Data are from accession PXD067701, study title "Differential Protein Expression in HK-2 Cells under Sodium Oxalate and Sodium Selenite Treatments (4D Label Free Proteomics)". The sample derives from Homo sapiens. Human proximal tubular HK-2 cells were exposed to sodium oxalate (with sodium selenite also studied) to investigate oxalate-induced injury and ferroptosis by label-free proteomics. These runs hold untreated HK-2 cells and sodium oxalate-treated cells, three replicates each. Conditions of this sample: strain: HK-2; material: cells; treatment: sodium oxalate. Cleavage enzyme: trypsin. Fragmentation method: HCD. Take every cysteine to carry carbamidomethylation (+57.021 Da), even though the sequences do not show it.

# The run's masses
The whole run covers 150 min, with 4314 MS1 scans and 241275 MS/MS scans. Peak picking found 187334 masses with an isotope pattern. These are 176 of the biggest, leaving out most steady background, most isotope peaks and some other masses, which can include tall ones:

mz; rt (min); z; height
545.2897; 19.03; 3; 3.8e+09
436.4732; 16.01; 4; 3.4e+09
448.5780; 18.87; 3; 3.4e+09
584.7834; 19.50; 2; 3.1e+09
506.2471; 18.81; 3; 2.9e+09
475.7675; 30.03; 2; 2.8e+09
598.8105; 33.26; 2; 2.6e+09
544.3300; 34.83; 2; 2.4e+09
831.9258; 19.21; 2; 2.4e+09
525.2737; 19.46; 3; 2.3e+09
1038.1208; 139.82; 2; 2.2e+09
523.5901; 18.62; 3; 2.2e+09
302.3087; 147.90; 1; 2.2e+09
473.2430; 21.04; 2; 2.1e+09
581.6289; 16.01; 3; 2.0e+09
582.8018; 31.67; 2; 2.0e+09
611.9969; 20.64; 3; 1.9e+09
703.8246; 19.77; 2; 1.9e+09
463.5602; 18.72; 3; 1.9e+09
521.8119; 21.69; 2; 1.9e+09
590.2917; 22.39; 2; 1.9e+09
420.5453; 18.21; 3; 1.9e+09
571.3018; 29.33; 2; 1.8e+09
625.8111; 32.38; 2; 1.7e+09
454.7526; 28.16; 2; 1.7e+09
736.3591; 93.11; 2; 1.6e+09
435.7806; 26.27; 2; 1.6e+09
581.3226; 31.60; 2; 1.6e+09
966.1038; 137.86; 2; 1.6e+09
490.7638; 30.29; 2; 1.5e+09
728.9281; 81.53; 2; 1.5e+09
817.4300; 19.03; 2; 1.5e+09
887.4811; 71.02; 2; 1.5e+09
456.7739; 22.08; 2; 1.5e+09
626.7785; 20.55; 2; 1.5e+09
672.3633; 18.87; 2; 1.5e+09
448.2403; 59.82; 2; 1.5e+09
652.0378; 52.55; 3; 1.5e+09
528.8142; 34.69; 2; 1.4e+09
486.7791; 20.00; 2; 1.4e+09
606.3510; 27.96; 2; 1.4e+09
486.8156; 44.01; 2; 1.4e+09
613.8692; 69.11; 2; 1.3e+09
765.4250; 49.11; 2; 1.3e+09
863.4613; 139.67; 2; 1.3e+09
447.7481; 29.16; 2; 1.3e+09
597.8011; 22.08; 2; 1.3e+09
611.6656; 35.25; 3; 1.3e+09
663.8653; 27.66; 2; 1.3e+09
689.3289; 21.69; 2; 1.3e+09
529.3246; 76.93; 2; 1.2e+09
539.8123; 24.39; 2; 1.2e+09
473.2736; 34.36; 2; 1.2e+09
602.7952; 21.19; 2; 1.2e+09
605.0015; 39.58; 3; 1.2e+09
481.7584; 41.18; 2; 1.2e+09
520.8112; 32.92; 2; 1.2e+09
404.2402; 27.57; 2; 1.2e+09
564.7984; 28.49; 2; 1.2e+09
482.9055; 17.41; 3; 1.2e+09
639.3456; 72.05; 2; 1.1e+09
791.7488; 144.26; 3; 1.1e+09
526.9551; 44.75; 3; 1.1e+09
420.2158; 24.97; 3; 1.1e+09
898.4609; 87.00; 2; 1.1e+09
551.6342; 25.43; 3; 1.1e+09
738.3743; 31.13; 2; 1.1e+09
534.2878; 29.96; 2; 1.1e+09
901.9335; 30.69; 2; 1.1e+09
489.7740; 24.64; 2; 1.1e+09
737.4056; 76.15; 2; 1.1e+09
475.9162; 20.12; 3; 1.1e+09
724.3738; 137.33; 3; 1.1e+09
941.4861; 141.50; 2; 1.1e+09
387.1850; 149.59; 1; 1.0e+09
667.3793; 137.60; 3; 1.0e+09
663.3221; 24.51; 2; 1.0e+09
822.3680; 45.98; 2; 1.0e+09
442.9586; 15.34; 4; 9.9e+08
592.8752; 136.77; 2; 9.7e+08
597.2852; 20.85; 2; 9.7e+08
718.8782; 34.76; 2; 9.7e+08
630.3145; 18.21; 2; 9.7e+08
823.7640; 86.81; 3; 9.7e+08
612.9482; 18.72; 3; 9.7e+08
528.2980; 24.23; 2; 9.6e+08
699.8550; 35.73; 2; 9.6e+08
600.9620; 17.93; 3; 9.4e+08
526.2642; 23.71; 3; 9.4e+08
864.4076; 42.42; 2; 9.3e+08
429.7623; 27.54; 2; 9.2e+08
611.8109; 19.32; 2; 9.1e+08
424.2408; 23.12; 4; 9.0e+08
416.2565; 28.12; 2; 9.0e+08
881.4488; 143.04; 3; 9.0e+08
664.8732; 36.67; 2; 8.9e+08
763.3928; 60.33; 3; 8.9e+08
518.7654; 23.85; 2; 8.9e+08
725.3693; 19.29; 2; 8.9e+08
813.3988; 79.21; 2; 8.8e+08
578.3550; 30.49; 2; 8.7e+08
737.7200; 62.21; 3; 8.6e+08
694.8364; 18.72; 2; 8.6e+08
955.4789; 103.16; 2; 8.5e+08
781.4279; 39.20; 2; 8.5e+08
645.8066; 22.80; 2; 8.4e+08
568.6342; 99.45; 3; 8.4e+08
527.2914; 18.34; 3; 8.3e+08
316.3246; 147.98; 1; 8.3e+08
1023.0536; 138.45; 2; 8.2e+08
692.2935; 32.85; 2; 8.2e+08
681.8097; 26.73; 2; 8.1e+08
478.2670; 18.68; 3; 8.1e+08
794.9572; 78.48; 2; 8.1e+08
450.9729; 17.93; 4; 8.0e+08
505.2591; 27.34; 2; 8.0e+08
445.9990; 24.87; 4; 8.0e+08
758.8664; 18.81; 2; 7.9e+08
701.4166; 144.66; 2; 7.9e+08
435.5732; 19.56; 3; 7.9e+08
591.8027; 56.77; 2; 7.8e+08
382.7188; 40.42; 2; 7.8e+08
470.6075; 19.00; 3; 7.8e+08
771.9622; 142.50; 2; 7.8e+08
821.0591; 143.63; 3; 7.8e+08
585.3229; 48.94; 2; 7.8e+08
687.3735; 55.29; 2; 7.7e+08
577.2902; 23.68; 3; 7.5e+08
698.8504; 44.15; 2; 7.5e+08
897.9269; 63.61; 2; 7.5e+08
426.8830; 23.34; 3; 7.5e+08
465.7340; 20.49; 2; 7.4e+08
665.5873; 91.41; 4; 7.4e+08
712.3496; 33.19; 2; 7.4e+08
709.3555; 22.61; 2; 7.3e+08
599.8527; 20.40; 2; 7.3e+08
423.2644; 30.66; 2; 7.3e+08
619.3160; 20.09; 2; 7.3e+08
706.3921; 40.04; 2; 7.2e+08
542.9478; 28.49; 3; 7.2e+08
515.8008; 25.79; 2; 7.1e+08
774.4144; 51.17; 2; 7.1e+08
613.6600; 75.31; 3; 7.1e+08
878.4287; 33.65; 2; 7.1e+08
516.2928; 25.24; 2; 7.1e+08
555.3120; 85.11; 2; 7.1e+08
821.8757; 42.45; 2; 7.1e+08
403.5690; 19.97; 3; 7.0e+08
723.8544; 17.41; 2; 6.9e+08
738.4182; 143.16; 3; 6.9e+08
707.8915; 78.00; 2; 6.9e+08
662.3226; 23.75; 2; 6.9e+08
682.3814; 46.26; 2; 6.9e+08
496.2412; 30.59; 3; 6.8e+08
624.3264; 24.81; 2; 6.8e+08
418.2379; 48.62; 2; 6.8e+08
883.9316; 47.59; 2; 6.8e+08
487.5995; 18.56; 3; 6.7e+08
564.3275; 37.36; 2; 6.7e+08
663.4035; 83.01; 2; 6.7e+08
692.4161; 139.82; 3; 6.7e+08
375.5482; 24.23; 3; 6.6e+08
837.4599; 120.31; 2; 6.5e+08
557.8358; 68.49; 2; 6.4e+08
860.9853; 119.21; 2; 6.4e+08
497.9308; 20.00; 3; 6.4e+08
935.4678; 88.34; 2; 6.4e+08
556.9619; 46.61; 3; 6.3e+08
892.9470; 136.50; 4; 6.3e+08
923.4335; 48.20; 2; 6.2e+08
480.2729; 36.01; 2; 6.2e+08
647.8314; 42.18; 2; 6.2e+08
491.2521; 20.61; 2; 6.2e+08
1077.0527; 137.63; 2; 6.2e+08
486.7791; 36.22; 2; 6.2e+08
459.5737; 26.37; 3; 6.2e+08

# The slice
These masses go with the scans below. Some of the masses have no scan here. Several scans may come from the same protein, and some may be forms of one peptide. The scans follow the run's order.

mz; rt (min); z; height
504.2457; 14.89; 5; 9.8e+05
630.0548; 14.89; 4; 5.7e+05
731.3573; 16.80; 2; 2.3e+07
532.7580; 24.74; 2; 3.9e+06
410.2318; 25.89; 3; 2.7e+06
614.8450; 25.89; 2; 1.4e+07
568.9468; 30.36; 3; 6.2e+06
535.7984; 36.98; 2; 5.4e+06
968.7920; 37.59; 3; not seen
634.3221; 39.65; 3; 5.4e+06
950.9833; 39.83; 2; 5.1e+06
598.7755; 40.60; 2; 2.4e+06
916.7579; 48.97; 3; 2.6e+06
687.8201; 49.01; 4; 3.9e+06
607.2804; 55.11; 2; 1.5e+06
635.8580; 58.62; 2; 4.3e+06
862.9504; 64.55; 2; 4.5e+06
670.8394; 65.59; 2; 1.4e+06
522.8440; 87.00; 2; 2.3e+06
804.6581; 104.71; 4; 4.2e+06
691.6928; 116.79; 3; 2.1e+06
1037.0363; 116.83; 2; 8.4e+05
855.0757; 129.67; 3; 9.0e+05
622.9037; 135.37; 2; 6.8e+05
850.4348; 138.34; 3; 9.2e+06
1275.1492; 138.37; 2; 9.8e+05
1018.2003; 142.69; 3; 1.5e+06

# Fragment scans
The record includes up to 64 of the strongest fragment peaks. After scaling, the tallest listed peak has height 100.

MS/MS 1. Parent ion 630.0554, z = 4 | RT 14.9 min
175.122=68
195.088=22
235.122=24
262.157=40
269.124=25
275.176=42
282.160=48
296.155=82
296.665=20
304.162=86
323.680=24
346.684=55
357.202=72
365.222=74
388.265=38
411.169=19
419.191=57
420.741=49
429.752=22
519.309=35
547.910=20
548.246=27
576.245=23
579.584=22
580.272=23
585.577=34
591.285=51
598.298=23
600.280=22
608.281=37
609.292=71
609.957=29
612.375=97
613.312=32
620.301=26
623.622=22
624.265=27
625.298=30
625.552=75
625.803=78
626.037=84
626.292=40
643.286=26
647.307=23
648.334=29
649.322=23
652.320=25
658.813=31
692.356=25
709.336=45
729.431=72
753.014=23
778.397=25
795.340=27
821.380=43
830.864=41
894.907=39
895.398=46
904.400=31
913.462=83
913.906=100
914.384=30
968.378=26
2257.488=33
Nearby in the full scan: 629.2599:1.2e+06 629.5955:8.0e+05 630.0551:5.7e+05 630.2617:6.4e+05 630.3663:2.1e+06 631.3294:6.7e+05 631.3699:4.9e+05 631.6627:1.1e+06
Putative IDs:
* RAEPHTPSSHDAEEDEPLKESR	0.90
From: Serine/threonine-protein phosphatase 6 regulatory ankyrin repeat subunit C (ANKRD52, Q8NB46)
Interpreted peaks: {"175.12": "y1", "262.16": "y2", "729.43": "y6", "365.22": "y6^2", "709.34": "y12^2", "821.38": "y14^2", "547.91": "y14^3", "609.29": "y16^3", "296.16": "b5^2", "692.36": "b6", "346.68": "b6^2", "608.28": "b11^2", "420.74": "y7-H2O^2", "904.40": "y16-H2O^2", "625.55": "precursor-H2O^4", "625.80": "precursor-NH3^4", "411.17": "internal SHDA", "548.25": "y14^3 13C"}

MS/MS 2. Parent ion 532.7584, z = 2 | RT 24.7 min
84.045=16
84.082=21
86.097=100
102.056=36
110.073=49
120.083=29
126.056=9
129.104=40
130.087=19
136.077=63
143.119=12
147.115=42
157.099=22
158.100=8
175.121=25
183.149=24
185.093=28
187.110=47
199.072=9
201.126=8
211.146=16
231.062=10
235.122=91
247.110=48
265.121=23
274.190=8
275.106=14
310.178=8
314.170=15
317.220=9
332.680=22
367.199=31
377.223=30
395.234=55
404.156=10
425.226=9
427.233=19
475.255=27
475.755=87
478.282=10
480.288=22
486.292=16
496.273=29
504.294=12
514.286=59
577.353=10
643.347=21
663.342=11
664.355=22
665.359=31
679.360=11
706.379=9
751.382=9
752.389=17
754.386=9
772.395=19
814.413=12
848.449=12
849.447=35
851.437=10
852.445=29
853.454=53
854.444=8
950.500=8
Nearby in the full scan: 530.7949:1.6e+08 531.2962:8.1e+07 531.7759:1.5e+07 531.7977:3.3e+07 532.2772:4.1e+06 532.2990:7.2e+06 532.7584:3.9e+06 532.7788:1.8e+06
Putative IDs:
* EYEYLGYK	0.98
From: Prolyl 3-hydroxylase 2 (P3H2, Q8IVL5)
Interpreted peaks: {"147.12": "y1", "310.18": "y2", "367.20": "y3", "480.29": "y4", "643.35": "y5", "772.40": "y6", "129.10": "y1-H2O", "130.09": "y1-NH3", "754.39": "y6-H2O", "275.11": "b2-H2O", "404.16": "b3-H2O", "102.06": "a1", "265.12": "a2", "84.05": "immonium E-H2O", "84.08": "immonium K-NH3", "86.10": "immonium L/I", "136.08": "immonium Y"}

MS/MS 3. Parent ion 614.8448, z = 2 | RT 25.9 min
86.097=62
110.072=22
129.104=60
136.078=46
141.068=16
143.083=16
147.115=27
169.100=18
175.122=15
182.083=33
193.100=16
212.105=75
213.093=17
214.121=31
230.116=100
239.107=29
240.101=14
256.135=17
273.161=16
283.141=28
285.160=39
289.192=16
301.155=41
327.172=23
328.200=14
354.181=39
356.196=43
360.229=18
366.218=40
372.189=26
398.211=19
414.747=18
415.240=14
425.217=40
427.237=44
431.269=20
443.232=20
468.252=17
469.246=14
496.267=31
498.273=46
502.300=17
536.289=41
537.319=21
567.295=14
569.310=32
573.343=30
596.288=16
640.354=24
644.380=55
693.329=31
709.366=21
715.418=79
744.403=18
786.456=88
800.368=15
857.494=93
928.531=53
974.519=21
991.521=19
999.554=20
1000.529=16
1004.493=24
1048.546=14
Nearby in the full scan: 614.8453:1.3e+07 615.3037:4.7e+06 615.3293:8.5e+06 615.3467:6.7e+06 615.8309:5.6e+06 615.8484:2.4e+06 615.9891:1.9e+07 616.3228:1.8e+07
Putative IDs:
* AASAAAALAPSATR	0.90
* AASAAAAALPSATR	0.05
From: Centromere protein V (CENPV, Q7Z7K6)
Interpreted peaks (first sequence): {"175.12": "y1", "715.42": "y7", "786.46": "y8", "857.49": "y9", "928.53": "y10", "143.08": "b2", "230.12": "b3", "301.16": "b4", "372.19": "b5", "443.23": "b6", "212.11": "b3-H2O", "283.14": "b4-H2O", "354.18": "b5-H2O", "425.22": "b6-H2O", "273.16": "a4", "214.12": "internal AAA", "285.16": "internal AAAA", "327.17": "internal APSA", "86.10": "immonium L/I"}

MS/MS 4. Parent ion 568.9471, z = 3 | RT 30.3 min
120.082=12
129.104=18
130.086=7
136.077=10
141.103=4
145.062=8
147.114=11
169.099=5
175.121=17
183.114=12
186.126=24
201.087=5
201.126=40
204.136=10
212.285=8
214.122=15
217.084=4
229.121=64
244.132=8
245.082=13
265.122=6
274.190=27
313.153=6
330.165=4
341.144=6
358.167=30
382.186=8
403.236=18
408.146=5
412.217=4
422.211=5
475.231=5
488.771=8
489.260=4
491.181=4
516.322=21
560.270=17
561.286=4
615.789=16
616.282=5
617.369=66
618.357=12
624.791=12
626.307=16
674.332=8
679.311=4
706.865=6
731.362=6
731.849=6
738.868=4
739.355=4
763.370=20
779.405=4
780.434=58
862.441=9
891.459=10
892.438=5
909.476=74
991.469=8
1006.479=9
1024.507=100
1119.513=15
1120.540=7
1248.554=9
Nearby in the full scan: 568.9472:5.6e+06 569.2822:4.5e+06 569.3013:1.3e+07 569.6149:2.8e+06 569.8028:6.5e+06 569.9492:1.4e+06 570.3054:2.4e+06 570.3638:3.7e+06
Putative IDs:
* SGVNVEGAEVHGFSMGK	0.99
From: Prolyl 3-hydroxylase 2 (P3H2, Q8IVL5)
Interpreted peaks: {"147.11": "y1", "204.14": "y2", "422.21": "y4", "626.31": "y6", "763.37": "y7", "382.19": "y7^2", "862.44": "y8", "991.47": "y9", "1119.51": "y11", "560.27": "y11^2", "1248.55": "y12", "624.79": "y12^2", "674.33": "y13^2", "731.36": "y14^2", "145.06": "b2", "244.13": "b3", "358.17": "b4", "129.10": "y1-H2O", "130.09": "y1-NH3", "186.13": "y2-H2O", "615.79": "y12-H2O^2", "616.28": "y12-NH3^2", "341.14": "b4-NH3", "120.08": "immonium F"}

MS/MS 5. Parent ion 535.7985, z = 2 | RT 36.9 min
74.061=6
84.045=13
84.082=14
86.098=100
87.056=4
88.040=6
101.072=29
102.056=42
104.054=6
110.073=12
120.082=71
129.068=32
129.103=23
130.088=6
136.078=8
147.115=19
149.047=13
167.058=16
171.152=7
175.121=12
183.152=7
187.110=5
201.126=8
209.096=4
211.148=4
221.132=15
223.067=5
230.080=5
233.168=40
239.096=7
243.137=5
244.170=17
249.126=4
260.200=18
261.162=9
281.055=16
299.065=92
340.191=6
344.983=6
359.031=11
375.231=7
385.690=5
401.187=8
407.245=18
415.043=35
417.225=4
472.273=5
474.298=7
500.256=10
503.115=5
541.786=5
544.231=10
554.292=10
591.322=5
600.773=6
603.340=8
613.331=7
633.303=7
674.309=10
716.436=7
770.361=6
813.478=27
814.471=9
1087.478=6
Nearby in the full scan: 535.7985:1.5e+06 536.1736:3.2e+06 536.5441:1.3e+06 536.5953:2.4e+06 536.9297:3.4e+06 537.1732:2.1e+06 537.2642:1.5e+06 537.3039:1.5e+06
Putative IDs:
* GAEPLEVDLK	0.99
From: NAD(P) transhydrogenase, mitochondrial (NNT, Q13423)
Interpreted peaks: {"147.12": "y1", "260.20": "y2", "375.23": "y3", "474.30": "y4", "603.34": "y5", "716.44": "y6", "813.48": "y7", "407.25": "y7^2", "129.07": "b2", "129.10": "y1-H2O", "130.09": "y1-NH3", "101.07": "a2", "340.19": "internal EPL", "554.29": "internal PLEVD", "84.05": "immonium E-H2O", "84.08": "immonium K-NH3", "86.10": "immonium L/I", "88.04": "immonium D", "102.06": "immonium E"}

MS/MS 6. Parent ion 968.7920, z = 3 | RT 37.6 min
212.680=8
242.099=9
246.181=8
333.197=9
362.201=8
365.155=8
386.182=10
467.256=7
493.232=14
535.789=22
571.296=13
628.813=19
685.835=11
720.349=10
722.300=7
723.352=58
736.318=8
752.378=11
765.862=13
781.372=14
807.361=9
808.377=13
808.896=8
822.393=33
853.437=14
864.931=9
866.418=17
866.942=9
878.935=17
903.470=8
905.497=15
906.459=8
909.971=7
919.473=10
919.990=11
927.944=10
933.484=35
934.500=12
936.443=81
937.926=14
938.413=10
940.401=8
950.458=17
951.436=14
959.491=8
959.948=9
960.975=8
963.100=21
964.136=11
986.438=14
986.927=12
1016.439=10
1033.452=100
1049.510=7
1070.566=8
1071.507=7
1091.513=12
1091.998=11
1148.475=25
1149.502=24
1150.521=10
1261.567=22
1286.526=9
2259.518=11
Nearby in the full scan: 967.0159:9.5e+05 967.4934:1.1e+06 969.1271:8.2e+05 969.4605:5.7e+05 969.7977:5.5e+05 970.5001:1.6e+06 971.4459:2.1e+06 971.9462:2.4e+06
Putative IDs:
* RNDLSHPIHADNCLLDPEANECWK	0.99
From: Prolyl 3-hydroxylase 2 (P3H2, Q8IVL5)
Interpreted peaks: {"333.20": "y2", "493.23": "y3", "736.32": "y5", "807.36": "y6", "1033.45": "y8", "1148.48": "y9", "1261.57": "y10", "986.44": "y16^2", "1091.51": "y18^2", "386.18": "b3", "723.35": "b6", "933.48": "b8", "467.26": "b8^2", "1070.57": "b9", "535.79": "b9^2", "571.30": "b10^2", "628.81": "b11^2", "685.84": "b12^2", "765.86": "b13^2", "822.39": "b14^2", "878.94": "b15^2", "936.44": "b16^2", "1049.51": "b18^2", "1016.44": "y8-NH3", "927.94": "b16-NH3^2", "963.10": "precursor-NH3^3"}

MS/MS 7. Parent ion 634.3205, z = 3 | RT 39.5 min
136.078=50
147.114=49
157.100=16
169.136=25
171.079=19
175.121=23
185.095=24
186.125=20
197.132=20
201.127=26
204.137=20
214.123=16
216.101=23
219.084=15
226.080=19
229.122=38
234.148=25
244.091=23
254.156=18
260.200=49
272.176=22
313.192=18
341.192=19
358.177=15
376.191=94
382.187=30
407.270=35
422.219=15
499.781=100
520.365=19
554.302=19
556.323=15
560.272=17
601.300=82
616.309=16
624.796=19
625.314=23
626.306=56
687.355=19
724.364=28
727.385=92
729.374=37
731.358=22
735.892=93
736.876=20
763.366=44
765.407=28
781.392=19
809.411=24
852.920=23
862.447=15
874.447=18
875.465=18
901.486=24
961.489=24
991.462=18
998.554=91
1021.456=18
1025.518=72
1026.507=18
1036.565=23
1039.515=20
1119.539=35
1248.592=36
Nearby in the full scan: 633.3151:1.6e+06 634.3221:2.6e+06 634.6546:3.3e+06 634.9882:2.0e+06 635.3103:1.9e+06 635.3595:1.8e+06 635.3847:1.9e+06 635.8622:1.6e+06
Against scan 4, the neutral mass is about 196.12 Da heavier. The peaks in common include that scan's y2, y4, y6, y7, y7^2, y8, y11^2 and y12^2.
Putative IDs:
* VPSGVNVEGAEVHGFSMGK	0.99
From: Prolyl 3-hydroxylase 2 (P3H2, Q8IVL5)
Interpreted peaks: {"147.11": "y1", "204.14": "y2", "422.22": "y4", "626.31": "y6", "763.37": "y7", "382.19": "y7^2", "862.45": "y8", "1119.54": "y11", "560.27": "y11^2", "1248.59": "y12", "624.80": "y12^2", "809.41": "y16^2", "852.92": "y17^2", "601.30": "y18^3", "197.13": "b2", "341.19": "b4", "554.30": "b6", "1039.52": "b11", "186.13": "y2-H2O", "731.36": "b15-H2O^2", "169.14": "a2", "313.19": "a4", "358.18": "internal SGVN"}

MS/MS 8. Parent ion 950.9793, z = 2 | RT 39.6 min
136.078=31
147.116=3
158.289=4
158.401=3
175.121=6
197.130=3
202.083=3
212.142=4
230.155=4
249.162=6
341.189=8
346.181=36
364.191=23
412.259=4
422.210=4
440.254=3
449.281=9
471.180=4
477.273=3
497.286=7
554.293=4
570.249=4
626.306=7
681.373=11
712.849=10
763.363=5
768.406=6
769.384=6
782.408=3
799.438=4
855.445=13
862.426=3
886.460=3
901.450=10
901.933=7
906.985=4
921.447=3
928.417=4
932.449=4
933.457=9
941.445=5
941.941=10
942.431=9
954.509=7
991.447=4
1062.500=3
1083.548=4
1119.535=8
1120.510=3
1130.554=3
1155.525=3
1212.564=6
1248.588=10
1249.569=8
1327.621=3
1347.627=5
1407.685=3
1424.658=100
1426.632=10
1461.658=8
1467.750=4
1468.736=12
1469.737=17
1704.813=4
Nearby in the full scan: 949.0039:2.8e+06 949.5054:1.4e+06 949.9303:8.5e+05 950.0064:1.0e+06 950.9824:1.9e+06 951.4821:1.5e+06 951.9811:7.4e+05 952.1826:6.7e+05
The same neutral mass as scan 7, at another charge and at about the same time. Recurring here: scan 7's b4, b6, y1, y4, y6, y7, y11 and y12.
Putative IDs:
* VPSGVNVEGAEVHGFSMGK	0.99
From: Prolyl 3-hydroxylase 2 (P3H2, Q8IVL5)
Interpreted peaks: {"147.12": "y1", "422.21": "y4", "626.31": "y6", "763.36": "y7", "862.43": "y8", "991.45": "y9", "1062.50": "y10", "1119.54": "y11", "1248.59": "y12", "1347.63": "y13", "1461.66": "y14", "1704.81": "y17", "901.45": "y18^2", "197.13": "b2", "341.19": "b4", "440.25": "b5", "554.29": "b6", "782.41": "b8", "412.26": "a5", "941.94": "precursor-H2O^2"}
Likely also present: ISYIPDEEVSSPSPPQR, charge 2, m/z 950.97; its peaks: y1 175.12, b3 364.19, b4 477.27, y4 497.29, y6 681.37, y7 768.41, y9 954.51, y10 1083.55, y12 1327.62

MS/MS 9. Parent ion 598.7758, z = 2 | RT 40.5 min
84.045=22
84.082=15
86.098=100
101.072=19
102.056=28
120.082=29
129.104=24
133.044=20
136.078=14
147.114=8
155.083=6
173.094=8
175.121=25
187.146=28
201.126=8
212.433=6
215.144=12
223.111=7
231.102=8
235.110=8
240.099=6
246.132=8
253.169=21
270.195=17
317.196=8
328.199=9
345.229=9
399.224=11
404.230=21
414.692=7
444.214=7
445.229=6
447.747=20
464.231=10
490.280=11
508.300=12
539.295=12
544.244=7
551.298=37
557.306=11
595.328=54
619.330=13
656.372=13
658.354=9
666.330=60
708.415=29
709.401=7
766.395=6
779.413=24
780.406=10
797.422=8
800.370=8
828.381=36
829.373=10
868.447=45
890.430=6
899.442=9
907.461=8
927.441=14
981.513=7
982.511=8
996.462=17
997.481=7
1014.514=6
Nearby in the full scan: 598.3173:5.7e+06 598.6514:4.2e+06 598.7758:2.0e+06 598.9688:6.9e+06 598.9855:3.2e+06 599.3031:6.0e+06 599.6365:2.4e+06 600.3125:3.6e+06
Putative IDs:
* EADDFEMAIR	0.75
* something else	0.25
From: Prolyl 3-hydroxylase 2 (P3H2, Q8IVL5), if the peptide is right
Interpreted peaks: {"175.12": "y1", "490.28": "y4", "619.33": "y5", "766.40": "y6", "996.46": "y8", "270.20": "y2-H2O", "102.06": "a1", "173.09": "a2", "84.05": "immonium E-H2O", "86.10": "immonium L/I", "120.08": "immonium F"}

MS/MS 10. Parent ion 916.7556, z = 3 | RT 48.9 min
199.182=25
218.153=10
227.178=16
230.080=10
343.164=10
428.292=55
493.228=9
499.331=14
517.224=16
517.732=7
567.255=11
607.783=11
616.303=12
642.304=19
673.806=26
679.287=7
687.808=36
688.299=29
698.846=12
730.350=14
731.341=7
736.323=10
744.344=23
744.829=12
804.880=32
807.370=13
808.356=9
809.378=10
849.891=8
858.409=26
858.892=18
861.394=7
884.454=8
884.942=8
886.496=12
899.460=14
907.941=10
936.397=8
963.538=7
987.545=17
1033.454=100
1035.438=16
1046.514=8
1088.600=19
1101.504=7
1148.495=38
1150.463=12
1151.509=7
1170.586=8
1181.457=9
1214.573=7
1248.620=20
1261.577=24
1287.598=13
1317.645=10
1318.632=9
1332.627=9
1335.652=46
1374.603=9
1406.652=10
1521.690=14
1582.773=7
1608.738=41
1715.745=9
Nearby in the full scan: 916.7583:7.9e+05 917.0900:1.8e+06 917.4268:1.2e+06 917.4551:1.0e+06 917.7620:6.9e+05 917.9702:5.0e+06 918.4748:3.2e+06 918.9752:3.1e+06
Against scan 6, this peptide measures about 156.11 Da lighter. Shared peaks include scan 6's y3, y5, y6, y8, y9 and y10. Shifted by that mass, divided by the ion's charge: that scan's b3 to 230.08 (b2 here), b6 to 567.26 (b5 here), b12^2 to 607.78 (b11^2 here), b13^2 to 687.81 (b12^2 here), b14^2 to 744.34 (b13^2 here).
Putative IDs:
* NDLSHPIHADNCLLDPEANECWK	0.90
From: Prolyl 3-hydroxylase 2 (P3H2, Q8IVL5)
Interpreted peaks: {"493.23": "y3", "736.32": "y5", "807.37": "y6", "936.40": "y7", "1033.45": "y8", "517.22": "y8^2", "1148.50": "y9", "1261.58": "y10", "230.08": "b2", "343.16": "b3", "567.26": "b5", "1214.57": "b11", "607.78": "b11^2", "1374.60": "b12", "687.81": "b12^2", "744.34": "b13^2", "858.41": "b15^2", "1151.51": "y19-NH3^2", "679.29": "b12-NH3^2", "1582.77": "b14-H2O", "849.89": "b15-NH3^2"}

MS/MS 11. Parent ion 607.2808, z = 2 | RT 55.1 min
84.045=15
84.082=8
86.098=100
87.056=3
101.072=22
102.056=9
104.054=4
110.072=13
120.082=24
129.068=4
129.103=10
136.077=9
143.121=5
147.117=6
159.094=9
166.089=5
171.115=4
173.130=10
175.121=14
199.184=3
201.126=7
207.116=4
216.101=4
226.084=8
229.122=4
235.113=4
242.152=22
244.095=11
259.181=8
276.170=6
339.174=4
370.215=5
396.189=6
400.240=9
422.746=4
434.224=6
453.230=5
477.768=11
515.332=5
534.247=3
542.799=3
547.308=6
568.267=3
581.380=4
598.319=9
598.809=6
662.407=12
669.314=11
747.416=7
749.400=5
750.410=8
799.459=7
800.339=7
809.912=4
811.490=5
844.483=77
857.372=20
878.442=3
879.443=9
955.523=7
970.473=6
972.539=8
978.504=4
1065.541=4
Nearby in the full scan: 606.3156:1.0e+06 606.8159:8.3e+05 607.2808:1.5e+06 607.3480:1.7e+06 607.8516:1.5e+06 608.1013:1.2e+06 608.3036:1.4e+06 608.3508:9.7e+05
Putative IDs:
* ENLGMTDMFR	0.99
From: Plasminogen activator inhibitor 1 (SERPINE1, P05121)
Interpreted peaks: {"175.12": "y1", "453.23": "y3", "568.27": "y4", "669.31": "y5", "800.34": "y6", "857.37": "y7", "970.47": "y8", "244.10": "b2", "534.25": "y9-NH3^2", "226.08": "b2-H2O", "339.17": "b3-H2O", "396.19": "b4-H2O", "102.06": "a1", "216.10": "a2", "84.05": "immonium E-H2O", "86.10": "immonium L/I", "87.06": "immonium N", "104.05": "immonium M", "120.08": "immonium F"}

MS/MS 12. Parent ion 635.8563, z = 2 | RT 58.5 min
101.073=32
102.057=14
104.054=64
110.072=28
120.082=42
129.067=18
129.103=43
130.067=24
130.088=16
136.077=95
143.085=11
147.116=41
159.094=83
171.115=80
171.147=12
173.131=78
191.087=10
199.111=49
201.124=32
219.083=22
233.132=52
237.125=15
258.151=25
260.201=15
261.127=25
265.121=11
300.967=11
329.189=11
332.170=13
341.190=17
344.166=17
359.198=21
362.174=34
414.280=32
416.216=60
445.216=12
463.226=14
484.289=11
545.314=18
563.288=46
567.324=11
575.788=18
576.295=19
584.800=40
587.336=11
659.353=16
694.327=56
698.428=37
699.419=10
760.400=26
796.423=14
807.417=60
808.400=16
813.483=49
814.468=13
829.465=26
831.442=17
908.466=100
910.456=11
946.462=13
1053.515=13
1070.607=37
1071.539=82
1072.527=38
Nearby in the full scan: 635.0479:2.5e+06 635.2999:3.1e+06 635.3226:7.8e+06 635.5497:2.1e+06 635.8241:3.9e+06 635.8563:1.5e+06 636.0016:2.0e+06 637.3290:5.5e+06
Compared with scan 5, this peptide measures about 200.12 Da heavier. The peaks in common include that scan's y1, y2 and y7.
Putative IDs:
* SLGAEPLEVDLK	0.90
From: NAD(P) transhydrogenase, mitochondrial (NNT, Q13423)
Interpreted peaks: {"147.12": "y1", "260.20": "y2", "813.48": "y7", "201.12": "b2", "129.10": "y1-H2O", "130.09": "y1-NH3", "173.13": "a2"}

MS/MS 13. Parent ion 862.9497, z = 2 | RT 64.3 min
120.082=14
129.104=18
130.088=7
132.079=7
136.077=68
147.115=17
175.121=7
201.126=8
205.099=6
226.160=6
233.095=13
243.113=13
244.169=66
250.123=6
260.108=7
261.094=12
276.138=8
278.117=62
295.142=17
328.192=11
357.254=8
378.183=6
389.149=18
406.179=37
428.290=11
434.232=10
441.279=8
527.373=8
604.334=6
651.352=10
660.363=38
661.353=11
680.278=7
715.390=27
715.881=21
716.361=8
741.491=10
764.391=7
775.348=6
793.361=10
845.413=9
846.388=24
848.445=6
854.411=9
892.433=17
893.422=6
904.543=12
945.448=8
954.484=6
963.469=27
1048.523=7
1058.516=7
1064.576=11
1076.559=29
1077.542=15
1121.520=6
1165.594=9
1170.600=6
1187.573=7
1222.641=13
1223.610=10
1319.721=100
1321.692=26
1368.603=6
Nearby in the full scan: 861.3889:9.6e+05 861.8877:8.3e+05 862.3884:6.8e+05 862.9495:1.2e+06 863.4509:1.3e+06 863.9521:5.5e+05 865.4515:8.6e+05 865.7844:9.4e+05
Putative IDs:
* YNQPGTCYTLVALPK	0.99
From: Coatomer subunit gamma-1 (COPG1, Q9Y678)
Interpreted peaks: {"147.12": "y1", "244.17": "y2", "357.25": "y3", "428.29": "y4", "741.49": "y7", "904.54": "y8", "1064.58": "y9", "1222.64": "y11", "1319.72": "y12", "660.36": "y12^2", "278.12": "b2", "406.18": "b3", "1368.60": "b12", "129.10": "y1-H2O", "130.09": "y1-NH3", "226.16": "y2-H2O", "651.35": "y12-H2O^2", "715.39": "y13-H2O^2", "715.88": "y13-NH3^2", "260.11": "b2-H2O", "261.09": "b2-NH3", "389.15": "b3-NH3", "250.12": "a2", "378.18": "a3", "854.41": "precursor-NH3^2", "243.11": "internal NQ", "680.28": "internal PGTCYT", "136.08": "immonium Y"}

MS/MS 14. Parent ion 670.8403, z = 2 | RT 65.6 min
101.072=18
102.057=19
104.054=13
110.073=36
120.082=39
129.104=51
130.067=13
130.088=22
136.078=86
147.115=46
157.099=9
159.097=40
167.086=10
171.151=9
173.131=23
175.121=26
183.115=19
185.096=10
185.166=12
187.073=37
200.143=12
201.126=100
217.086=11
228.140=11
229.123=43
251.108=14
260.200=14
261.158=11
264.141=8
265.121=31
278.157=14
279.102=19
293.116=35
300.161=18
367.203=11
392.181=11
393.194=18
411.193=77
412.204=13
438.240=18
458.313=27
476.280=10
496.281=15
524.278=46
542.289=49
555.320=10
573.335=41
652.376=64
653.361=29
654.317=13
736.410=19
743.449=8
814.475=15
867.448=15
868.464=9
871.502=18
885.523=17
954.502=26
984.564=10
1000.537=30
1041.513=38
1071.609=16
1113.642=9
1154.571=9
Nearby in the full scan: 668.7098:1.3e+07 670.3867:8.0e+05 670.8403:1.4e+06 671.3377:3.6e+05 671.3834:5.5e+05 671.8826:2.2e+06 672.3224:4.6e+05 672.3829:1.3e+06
Putative IDs:
* DALSSMANIAGYK	0.99
From: NAD(P) transhydrogenase, mitochondrial (NNT, Q13423)
Interpreted peaks: {"147.12": "y1", "367.20": "y3", "438.24": "y4", "736.41": "y7", "867.45": "y8", "1041.51": "y10", "187.07": "b2", "300.16": "b3", "129.10": "y1-H2O", "130.09": "y1-NH3", "104.05": "immonium M", "136.08": "immonium Y"}

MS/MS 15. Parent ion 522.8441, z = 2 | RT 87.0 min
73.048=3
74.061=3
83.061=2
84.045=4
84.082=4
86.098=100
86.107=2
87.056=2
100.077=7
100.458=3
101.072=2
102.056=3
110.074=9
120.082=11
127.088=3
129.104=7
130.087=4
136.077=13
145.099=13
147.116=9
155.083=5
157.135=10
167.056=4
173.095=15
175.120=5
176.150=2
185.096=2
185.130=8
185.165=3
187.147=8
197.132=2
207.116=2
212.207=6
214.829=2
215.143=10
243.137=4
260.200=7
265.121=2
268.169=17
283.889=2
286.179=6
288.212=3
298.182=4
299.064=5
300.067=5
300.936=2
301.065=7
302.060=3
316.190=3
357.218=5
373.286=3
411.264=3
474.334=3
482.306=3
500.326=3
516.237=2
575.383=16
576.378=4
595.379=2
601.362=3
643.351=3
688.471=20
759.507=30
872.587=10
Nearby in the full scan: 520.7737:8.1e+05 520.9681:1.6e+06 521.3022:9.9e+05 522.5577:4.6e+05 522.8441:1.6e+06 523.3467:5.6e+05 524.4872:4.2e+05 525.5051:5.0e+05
Putative IDs:
* ATLAITTLLK	0.99
From: Coatomer subunit gamma-1 (COPG1, Q9Y678) (or a close relative)
Interpreted peaks: {"147.12": "y1", "260.20": "y2", "373.29": "y3", "474.33": "y4", "575.38": "y5", "688.47": "y6", "759.51": "y7", "872.59": "y8", "173.10": "b2", "286.18": "b3", "357.22": "b4", "129.10": "y1-H2O", "130.09": "y1-NH3", "155.08": "b2-H2O", "268.17": "b3-H2O", "145.10": "a2", "157.14": "internal LA-CO", "185.13": "internal LA", "187.15": "internal TL-CO", "197.13": "internal TL-H2O", "215.14": "internal TL", "298.18": "internal ITT-H2O", "316.19": "internal ITT", "74.06": "immonium T", "84.08": "immonium K-NH3", "86.10": "immonium L/I"}

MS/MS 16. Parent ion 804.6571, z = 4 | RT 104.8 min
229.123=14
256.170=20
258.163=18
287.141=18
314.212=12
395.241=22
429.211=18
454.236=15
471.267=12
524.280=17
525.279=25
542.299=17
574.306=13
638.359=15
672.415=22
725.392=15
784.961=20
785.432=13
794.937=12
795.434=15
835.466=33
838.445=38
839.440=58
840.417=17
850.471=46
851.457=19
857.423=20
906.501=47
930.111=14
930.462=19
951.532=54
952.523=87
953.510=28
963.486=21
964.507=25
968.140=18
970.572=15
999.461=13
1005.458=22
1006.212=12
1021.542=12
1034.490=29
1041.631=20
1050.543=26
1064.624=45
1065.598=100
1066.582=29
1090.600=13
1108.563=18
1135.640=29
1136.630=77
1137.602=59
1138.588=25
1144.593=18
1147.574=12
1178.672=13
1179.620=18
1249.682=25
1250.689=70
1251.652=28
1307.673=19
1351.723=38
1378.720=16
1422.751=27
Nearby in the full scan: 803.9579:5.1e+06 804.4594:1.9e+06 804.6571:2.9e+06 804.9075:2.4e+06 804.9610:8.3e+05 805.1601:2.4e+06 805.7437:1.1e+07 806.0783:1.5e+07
Putative IDs:
* WVN[+0.9840]EAQEAASSDNIMVQYHALGLLYHVR	0.40
* WVNEAQ[+0.9840]EAASSDNIMVQYHALGLLYHVR	0.10
* something else	0.50
From: Coatomer subunit gamma-1 (COPG1, Q9Y678), if the peptide is right
Interpreted peaks (first sequence): {"574.31": "y4", "970.57": "y8", "1041.63": "y9", "1178.67": "y10", "850.47": "y14^2", "1021.54": "y17^2", "1108.56": "y19^2", "1179.62": "y21^2", "258.16": "a2"}

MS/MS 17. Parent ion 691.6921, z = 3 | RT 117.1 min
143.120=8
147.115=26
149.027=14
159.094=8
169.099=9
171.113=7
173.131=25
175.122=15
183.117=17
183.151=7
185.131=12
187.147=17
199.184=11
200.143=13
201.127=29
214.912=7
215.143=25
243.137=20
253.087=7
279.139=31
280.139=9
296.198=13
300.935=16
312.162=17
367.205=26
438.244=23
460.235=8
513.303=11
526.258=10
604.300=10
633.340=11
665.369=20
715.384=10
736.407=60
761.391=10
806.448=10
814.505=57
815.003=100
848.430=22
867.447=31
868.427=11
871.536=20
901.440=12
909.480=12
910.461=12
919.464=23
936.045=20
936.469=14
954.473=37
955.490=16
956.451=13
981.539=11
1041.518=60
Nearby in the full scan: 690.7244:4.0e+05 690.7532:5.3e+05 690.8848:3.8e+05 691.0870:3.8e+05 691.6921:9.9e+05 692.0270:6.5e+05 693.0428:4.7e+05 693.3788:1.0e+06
Relative to scan 14, this peptide measures about 732.39 Da heavier. Shared peaks include scan 14's y1, y3, y4, y7, y8 and y10. Shifted by that mass: scan 14's b2 to 919.46 (b9 here).
Putative IDs:
* VTIAQGYDALSSMANIAGYK	0.99
From: NAD(P) transhydrogenase, mitochondrial (NNT, Q13423)
Interpreted peaks: {"147.12": "y1", "367.21": "y3", "438.24": "y4", "665.37": "y6", "736.41": "y7", "867.45": "y8", "954.47": "y9", "1041.52": "y10", "201.13": "b2", "513.30": "b5", "848.43": "b8", "919.46": "b9", "936.47": "y9-H2O", "183.12": "b2-H2O", "296.20": "b3-H2O", "715.38": "b7-H2O", "901.44": "b9-H2O", "173.13": "a2"}

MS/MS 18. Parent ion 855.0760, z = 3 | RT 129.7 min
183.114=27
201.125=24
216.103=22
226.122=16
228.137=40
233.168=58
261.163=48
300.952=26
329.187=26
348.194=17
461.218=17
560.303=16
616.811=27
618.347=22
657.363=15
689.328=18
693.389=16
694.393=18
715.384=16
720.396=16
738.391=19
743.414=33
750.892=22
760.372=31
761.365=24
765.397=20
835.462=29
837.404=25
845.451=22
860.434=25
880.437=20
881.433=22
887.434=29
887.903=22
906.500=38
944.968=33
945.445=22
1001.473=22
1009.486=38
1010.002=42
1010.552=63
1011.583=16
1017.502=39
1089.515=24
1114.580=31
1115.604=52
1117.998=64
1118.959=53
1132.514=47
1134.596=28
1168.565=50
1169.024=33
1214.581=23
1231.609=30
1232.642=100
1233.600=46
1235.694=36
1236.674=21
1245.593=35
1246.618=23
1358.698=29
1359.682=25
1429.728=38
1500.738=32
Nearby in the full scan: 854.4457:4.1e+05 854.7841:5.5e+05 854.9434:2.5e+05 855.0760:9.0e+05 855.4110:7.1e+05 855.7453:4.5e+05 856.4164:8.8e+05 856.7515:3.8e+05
Putative IDs:
* GAVTGCEDCLAALLDHDAFVLCR	0.99
From: Serine/threonine-protein phosphatase 6 regulatory ankyrin repeat subunit C (ANKRD52, Q8NB46)
Interpreted peaks: {"765.40": "y6", "880.44": "y7", "1017.50": "y8", "1132.51": "y9", "1245.59": "y10", "1358.70": "y11", "1429.73": "y12", "1500.74": "y13", "750.89": "y13^2", "887.43": "y15^2", "944.97": "y16^2", "1009.49": "y17^2", "1118.00": "y19^2", "228.14": "b3", "329.19": "b4", "216.10": "y3-NH3^2", "881.43": "y7 13C"}

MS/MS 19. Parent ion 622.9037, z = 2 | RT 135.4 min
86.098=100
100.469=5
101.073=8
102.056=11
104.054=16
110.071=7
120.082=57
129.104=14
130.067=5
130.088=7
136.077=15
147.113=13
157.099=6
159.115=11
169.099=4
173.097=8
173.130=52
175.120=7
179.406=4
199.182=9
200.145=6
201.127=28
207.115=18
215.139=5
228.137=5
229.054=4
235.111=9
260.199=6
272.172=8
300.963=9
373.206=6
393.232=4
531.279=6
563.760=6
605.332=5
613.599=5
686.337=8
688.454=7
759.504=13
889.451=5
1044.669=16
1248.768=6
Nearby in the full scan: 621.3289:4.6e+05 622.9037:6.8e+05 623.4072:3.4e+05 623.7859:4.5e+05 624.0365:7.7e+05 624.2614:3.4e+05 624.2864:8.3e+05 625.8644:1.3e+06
Compared with scan 15, this peptide measures about 200.12 Da heavier. Shared peaks include scan 15's y1, y2, y6 and y7. Moved by the same mass: scan 15's b2 to 373.21 (b4 here).
Putative IDs:
* SIATLAITTLLK	0.99
From: Coatomer subunit gamma-1 (COPG1, Q9Y678) (or a close relative)
Interpreted peaks: {"147.11": "y1", "260.20": "y2", "688.45": "y6", "759.50": "y7", "1044.67": "y10", "201.13": "b2", "373.21": "b4", "129.10": "y1-H2O", "130.09": "y1-NH3", "173.13": "a2", "215.14": "internal TL", "86.10": "immonium L/I"}

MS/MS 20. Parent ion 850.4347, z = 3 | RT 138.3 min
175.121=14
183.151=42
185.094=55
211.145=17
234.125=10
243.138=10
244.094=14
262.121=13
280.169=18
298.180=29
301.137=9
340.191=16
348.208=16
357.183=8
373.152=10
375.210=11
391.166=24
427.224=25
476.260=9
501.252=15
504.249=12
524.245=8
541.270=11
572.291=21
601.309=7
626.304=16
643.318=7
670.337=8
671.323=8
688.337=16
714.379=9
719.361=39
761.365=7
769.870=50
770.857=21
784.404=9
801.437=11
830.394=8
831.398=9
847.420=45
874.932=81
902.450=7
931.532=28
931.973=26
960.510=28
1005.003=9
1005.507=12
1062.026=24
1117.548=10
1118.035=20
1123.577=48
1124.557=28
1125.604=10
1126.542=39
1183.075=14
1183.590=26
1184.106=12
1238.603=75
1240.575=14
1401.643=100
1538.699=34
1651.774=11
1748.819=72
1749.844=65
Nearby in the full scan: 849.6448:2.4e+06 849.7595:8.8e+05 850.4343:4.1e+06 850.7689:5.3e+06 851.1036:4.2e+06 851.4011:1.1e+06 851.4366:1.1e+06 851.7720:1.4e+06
Putative IDs:
* SPIENFLPLHYDYLQFAYYR	0.99
From: Prolyl 3-hydroxylase 2 (P3H2, Q8IVL5)
Interpreted peaks: {"175.12": "y1", "501.25": "y3", "572.29": "y4", "719.36": "y5", "847.42": "y6", "960.51": "y7", "1123.58": "y8", "1238.60": "y9", "1401.64": "y10", "1538.70": "y11", "769.87": "y11^2", "1651.77": "y12", "874.93": "y13^2", "1005.00": "y15^2", "1062.03": "y16^2", "1126.54": "y17^2", "1183.08": "y18^2", "185.09": "b2", "298.18": "b3", "427.22": "b4", "541.27": "b5", "688.34": "b6", "801.44": "b7", "830.39": "y6-NH3", "761.37": "y11-NH3^2", "1117.55": "y17-H2O^2", "1118.04": "y17-NH3^2", "280.17": "b3-H2O", "524.25": "b5-NH3", "670.34": "b6-H2O", "671.32": "b6-NH3", "784.40": "b7-NH3", "183.15": "internal PI-CO", "211.15": "internal PI", "234.13": "internal NF-CO", "243.14": "internal IE", "244.09": "internal EN", "262.12": "internal NF", "340.19": "internal PIE", "348.21": "internal PLH", "357.18": "internal IEN", "373.15": "internal ENF-H2O", "375.21": "internal NFL", "391.17": "internal ENF", "504.25": "internal IENF", "601.31": "internal PIENF", "626.30": "internal PLHYD", "831.40": "y6-NH3 13C", "1005.51": "y15^2 13C"}

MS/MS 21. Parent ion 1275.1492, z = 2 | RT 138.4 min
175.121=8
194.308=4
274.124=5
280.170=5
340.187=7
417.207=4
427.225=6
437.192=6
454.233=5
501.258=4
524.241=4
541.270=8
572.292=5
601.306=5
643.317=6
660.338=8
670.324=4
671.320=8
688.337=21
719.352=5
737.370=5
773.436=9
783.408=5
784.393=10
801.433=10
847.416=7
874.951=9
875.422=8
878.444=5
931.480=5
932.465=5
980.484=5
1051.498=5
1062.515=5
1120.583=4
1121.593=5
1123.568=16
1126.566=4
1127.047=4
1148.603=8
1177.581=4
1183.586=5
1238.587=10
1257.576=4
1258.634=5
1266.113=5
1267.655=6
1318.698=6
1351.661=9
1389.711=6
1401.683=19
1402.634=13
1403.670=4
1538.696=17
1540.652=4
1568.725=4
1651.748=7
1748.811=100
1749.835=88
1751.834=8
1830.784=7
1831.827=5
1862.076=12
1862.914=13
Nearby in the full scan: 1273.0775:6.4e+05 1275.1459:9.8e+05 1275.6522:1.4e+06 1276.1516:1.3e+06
The same neutral mass as scan 20, in a different charge state and at about the same time. Recurring here: that scan's y3, y4, y5, y6, y8, y9, y11 and y17^2.
Putative IDs:
* SPIENFLPLHYDYLQFAYYR	0.99
From: Prolyl 3-hydroxylase 2 (P3H2, Q8IVL5)
Interpreted peaks: {"175.12": "y1", "501.26": "y3", "572.29": "y4", "719.35": "y5", "847.42": "y6", "1123.57": "y8", "1238.59": "y9", "1401.68": "y10", "1538.70": "y11", "1748.81": "y13", "931.48": "y14^2", "1126.57": "y17^2", "427.23": "b4", "541.27": "b5", "688.34": "b6", "801.43": "b7", "1148.60": "b10", "280.17": "b3-H2O", "524.24": "b5-NH3", "670.32": "b6-H2O", "671.32": "b6-NH3", "783.41": "b7-H2O", "784.39": "b7-NH3", "980.48": "b16-H2O^2", "660.34": "a6", "1266.11": "precursor-H2O^2", "340.19": "internal PIE", "454.23": "internal PIEN", "601.31": "internal PIENF"}

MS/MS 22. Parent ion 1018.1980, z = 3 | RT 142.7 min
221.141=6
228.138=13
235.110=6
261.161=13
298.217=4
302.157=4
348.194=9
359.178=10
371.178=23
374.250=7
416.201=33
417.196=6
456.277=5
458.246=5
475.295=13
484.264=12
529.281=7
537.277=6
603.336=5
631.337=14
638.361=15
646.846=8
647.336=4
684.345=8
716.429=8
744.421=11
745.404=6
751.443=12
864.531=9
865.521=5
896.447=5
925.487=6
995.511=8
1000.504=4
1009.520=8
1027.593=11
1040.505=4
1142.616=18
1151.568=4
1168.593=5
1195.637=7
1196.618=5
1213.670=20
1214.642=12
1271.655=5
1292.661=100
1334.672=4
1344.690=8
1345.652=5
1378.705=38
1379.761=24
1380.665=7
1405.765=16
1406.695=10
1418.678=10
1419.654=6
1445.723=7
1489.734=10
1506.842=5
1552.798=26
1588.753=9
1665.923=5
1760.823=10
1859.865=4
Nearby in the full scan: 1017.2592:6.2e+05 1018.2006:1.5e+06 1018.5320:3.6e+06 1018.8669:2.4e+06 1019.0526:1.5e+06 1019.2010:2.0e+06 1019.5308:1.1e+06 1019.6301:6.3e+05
Putative IDs:
* LALCGTVLDHLVGEETMADYLLYTLNK	0.99
From: Mitochondrial ribosome-associated GTPase 1 (MTG1, Q9BT17)
Interpreted peaks: {"261.16": "y2", "374.25": "y3", "475.30": "y4", "638.36": "y5", "751.44": "y6", "864.53": "y7", "1027.59": "y8", "1142.62": "y9", "1213.67": "y10", "1344.69": "y11", "1445.72": "y12", "1760.82": "y15", "298.22": "b3", "458.25": "b4", "646.85": "b12^2", "1151.57": "b21^2", "1195.64": "y10-H2O", "1196.62": "y10-NH3", "925.49": "b9-H2O"}

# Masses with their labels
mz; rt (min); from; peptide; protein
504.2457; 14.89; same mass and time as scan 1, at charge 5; RAEPHTPSSHDAEEDEPLKESR; ANKRD52
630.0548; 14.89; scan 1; RAEPHTPSSHDAEEDEPLKESR; ANKRD52
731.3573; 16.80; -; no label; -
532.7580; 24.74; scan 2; EYEYLGYK; P3H2
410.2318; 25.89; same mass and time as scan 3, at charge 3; AASAAAALAPSATR; CENPV
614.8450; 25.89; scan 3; AASAAAALAPSATR; CENPV
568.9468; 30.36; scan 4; SGVNVEGAEVHGFSMGK; P3H2
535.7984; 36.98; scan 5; GAEPLEVDLK; NNT
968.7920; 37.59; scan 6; RNDLSHPIHADNCLLDPEANECWK; P3H2
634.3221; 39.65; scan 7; VPSGVNVEGAEVHGFSMGK; P3H2
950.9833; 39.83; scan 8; VPSGVNVEGAEVHGFSMGK; P3H2
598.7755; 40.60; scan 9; EADDFEMAIR (uncertain); P3H2, if the peptide is right
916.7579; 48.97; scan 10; NDLSHPIHADNCLLDPEANECWK; P3H2
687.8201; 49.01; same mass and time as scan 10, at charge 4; NDLSHPIHADNCLLDPEANECWK; P3H2
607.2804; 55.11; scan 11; ENLGMTDMFR; SERPINE1
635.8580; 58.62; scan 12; SLGAEPLEVDLK; NNT
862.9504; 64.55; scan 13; YNQPGTCYTLVALPK; COPG1
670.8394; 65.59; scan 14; DALSSMANIAGYK; NNT
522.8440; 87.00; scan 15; ATLAITTLLK; COPG1 (or a close relative)
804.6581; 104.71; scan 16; WVN[+0.9840]EAQEAASSDNIMVQYHALGLLYHVR (only a guess); COPG1, if the peptide is right
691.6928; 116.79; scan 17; VTIAQGYDALSSMANIAGYK; NNT
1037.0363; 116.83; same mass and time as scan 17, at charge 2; VTIAQGYDALSSMANIAGYK; NNT
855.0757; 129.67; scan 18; GAVTGCEDCLAALLDHDAFVLCR; ANKRD52
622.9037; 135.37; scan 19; SIATLAITTLLK; COPG1 (or a close relative)
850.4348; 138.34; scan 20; SPIENFLPLHYDYLQFAYYR; P3H2
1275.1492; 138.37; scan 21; SPIENFLPLHYDYLQFAYYR; P3H2
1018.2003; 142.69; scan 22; LALCGTVLDHLVGEETMADYLLYTLNK; MTG1

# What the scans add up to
- Scans 1 and 18: 2 peptides of Serine/threonine-protein phosphatase 6 regulatory ankyrin repeat subunit C (ANKRD52, Q8NB46). These scans cover residues 504-525 and 728-750 of its 1076 residues.
- Scans 2, 4, 6, 7, 8, 10, 20 and 21: 6 peptides of Prolyl 3-hydroxylase 2 (P3H2, Q8IVL5). These scans cover residues 259-266, 299-318, 411-429 and 572-595 of its 708 residues. Scan 9 may belong here too.
- Scans 5, 12, 14 and 17: 4 peptides of NAD(P) transhydrogenase, mitochondrial (NNT, Q13423). These scans cover residues 183-202 and 268-279 of its 1086 residues.
- Scans 13, 15 and 19: 3 peptides of Coatomer subunit gamma-1 (COPG1, Q9Y678). These scans cover residues 339-350 and 700-714 of its 874 residues. 2 of the peptides could also come from a close relative. Scan 16 may belong here too.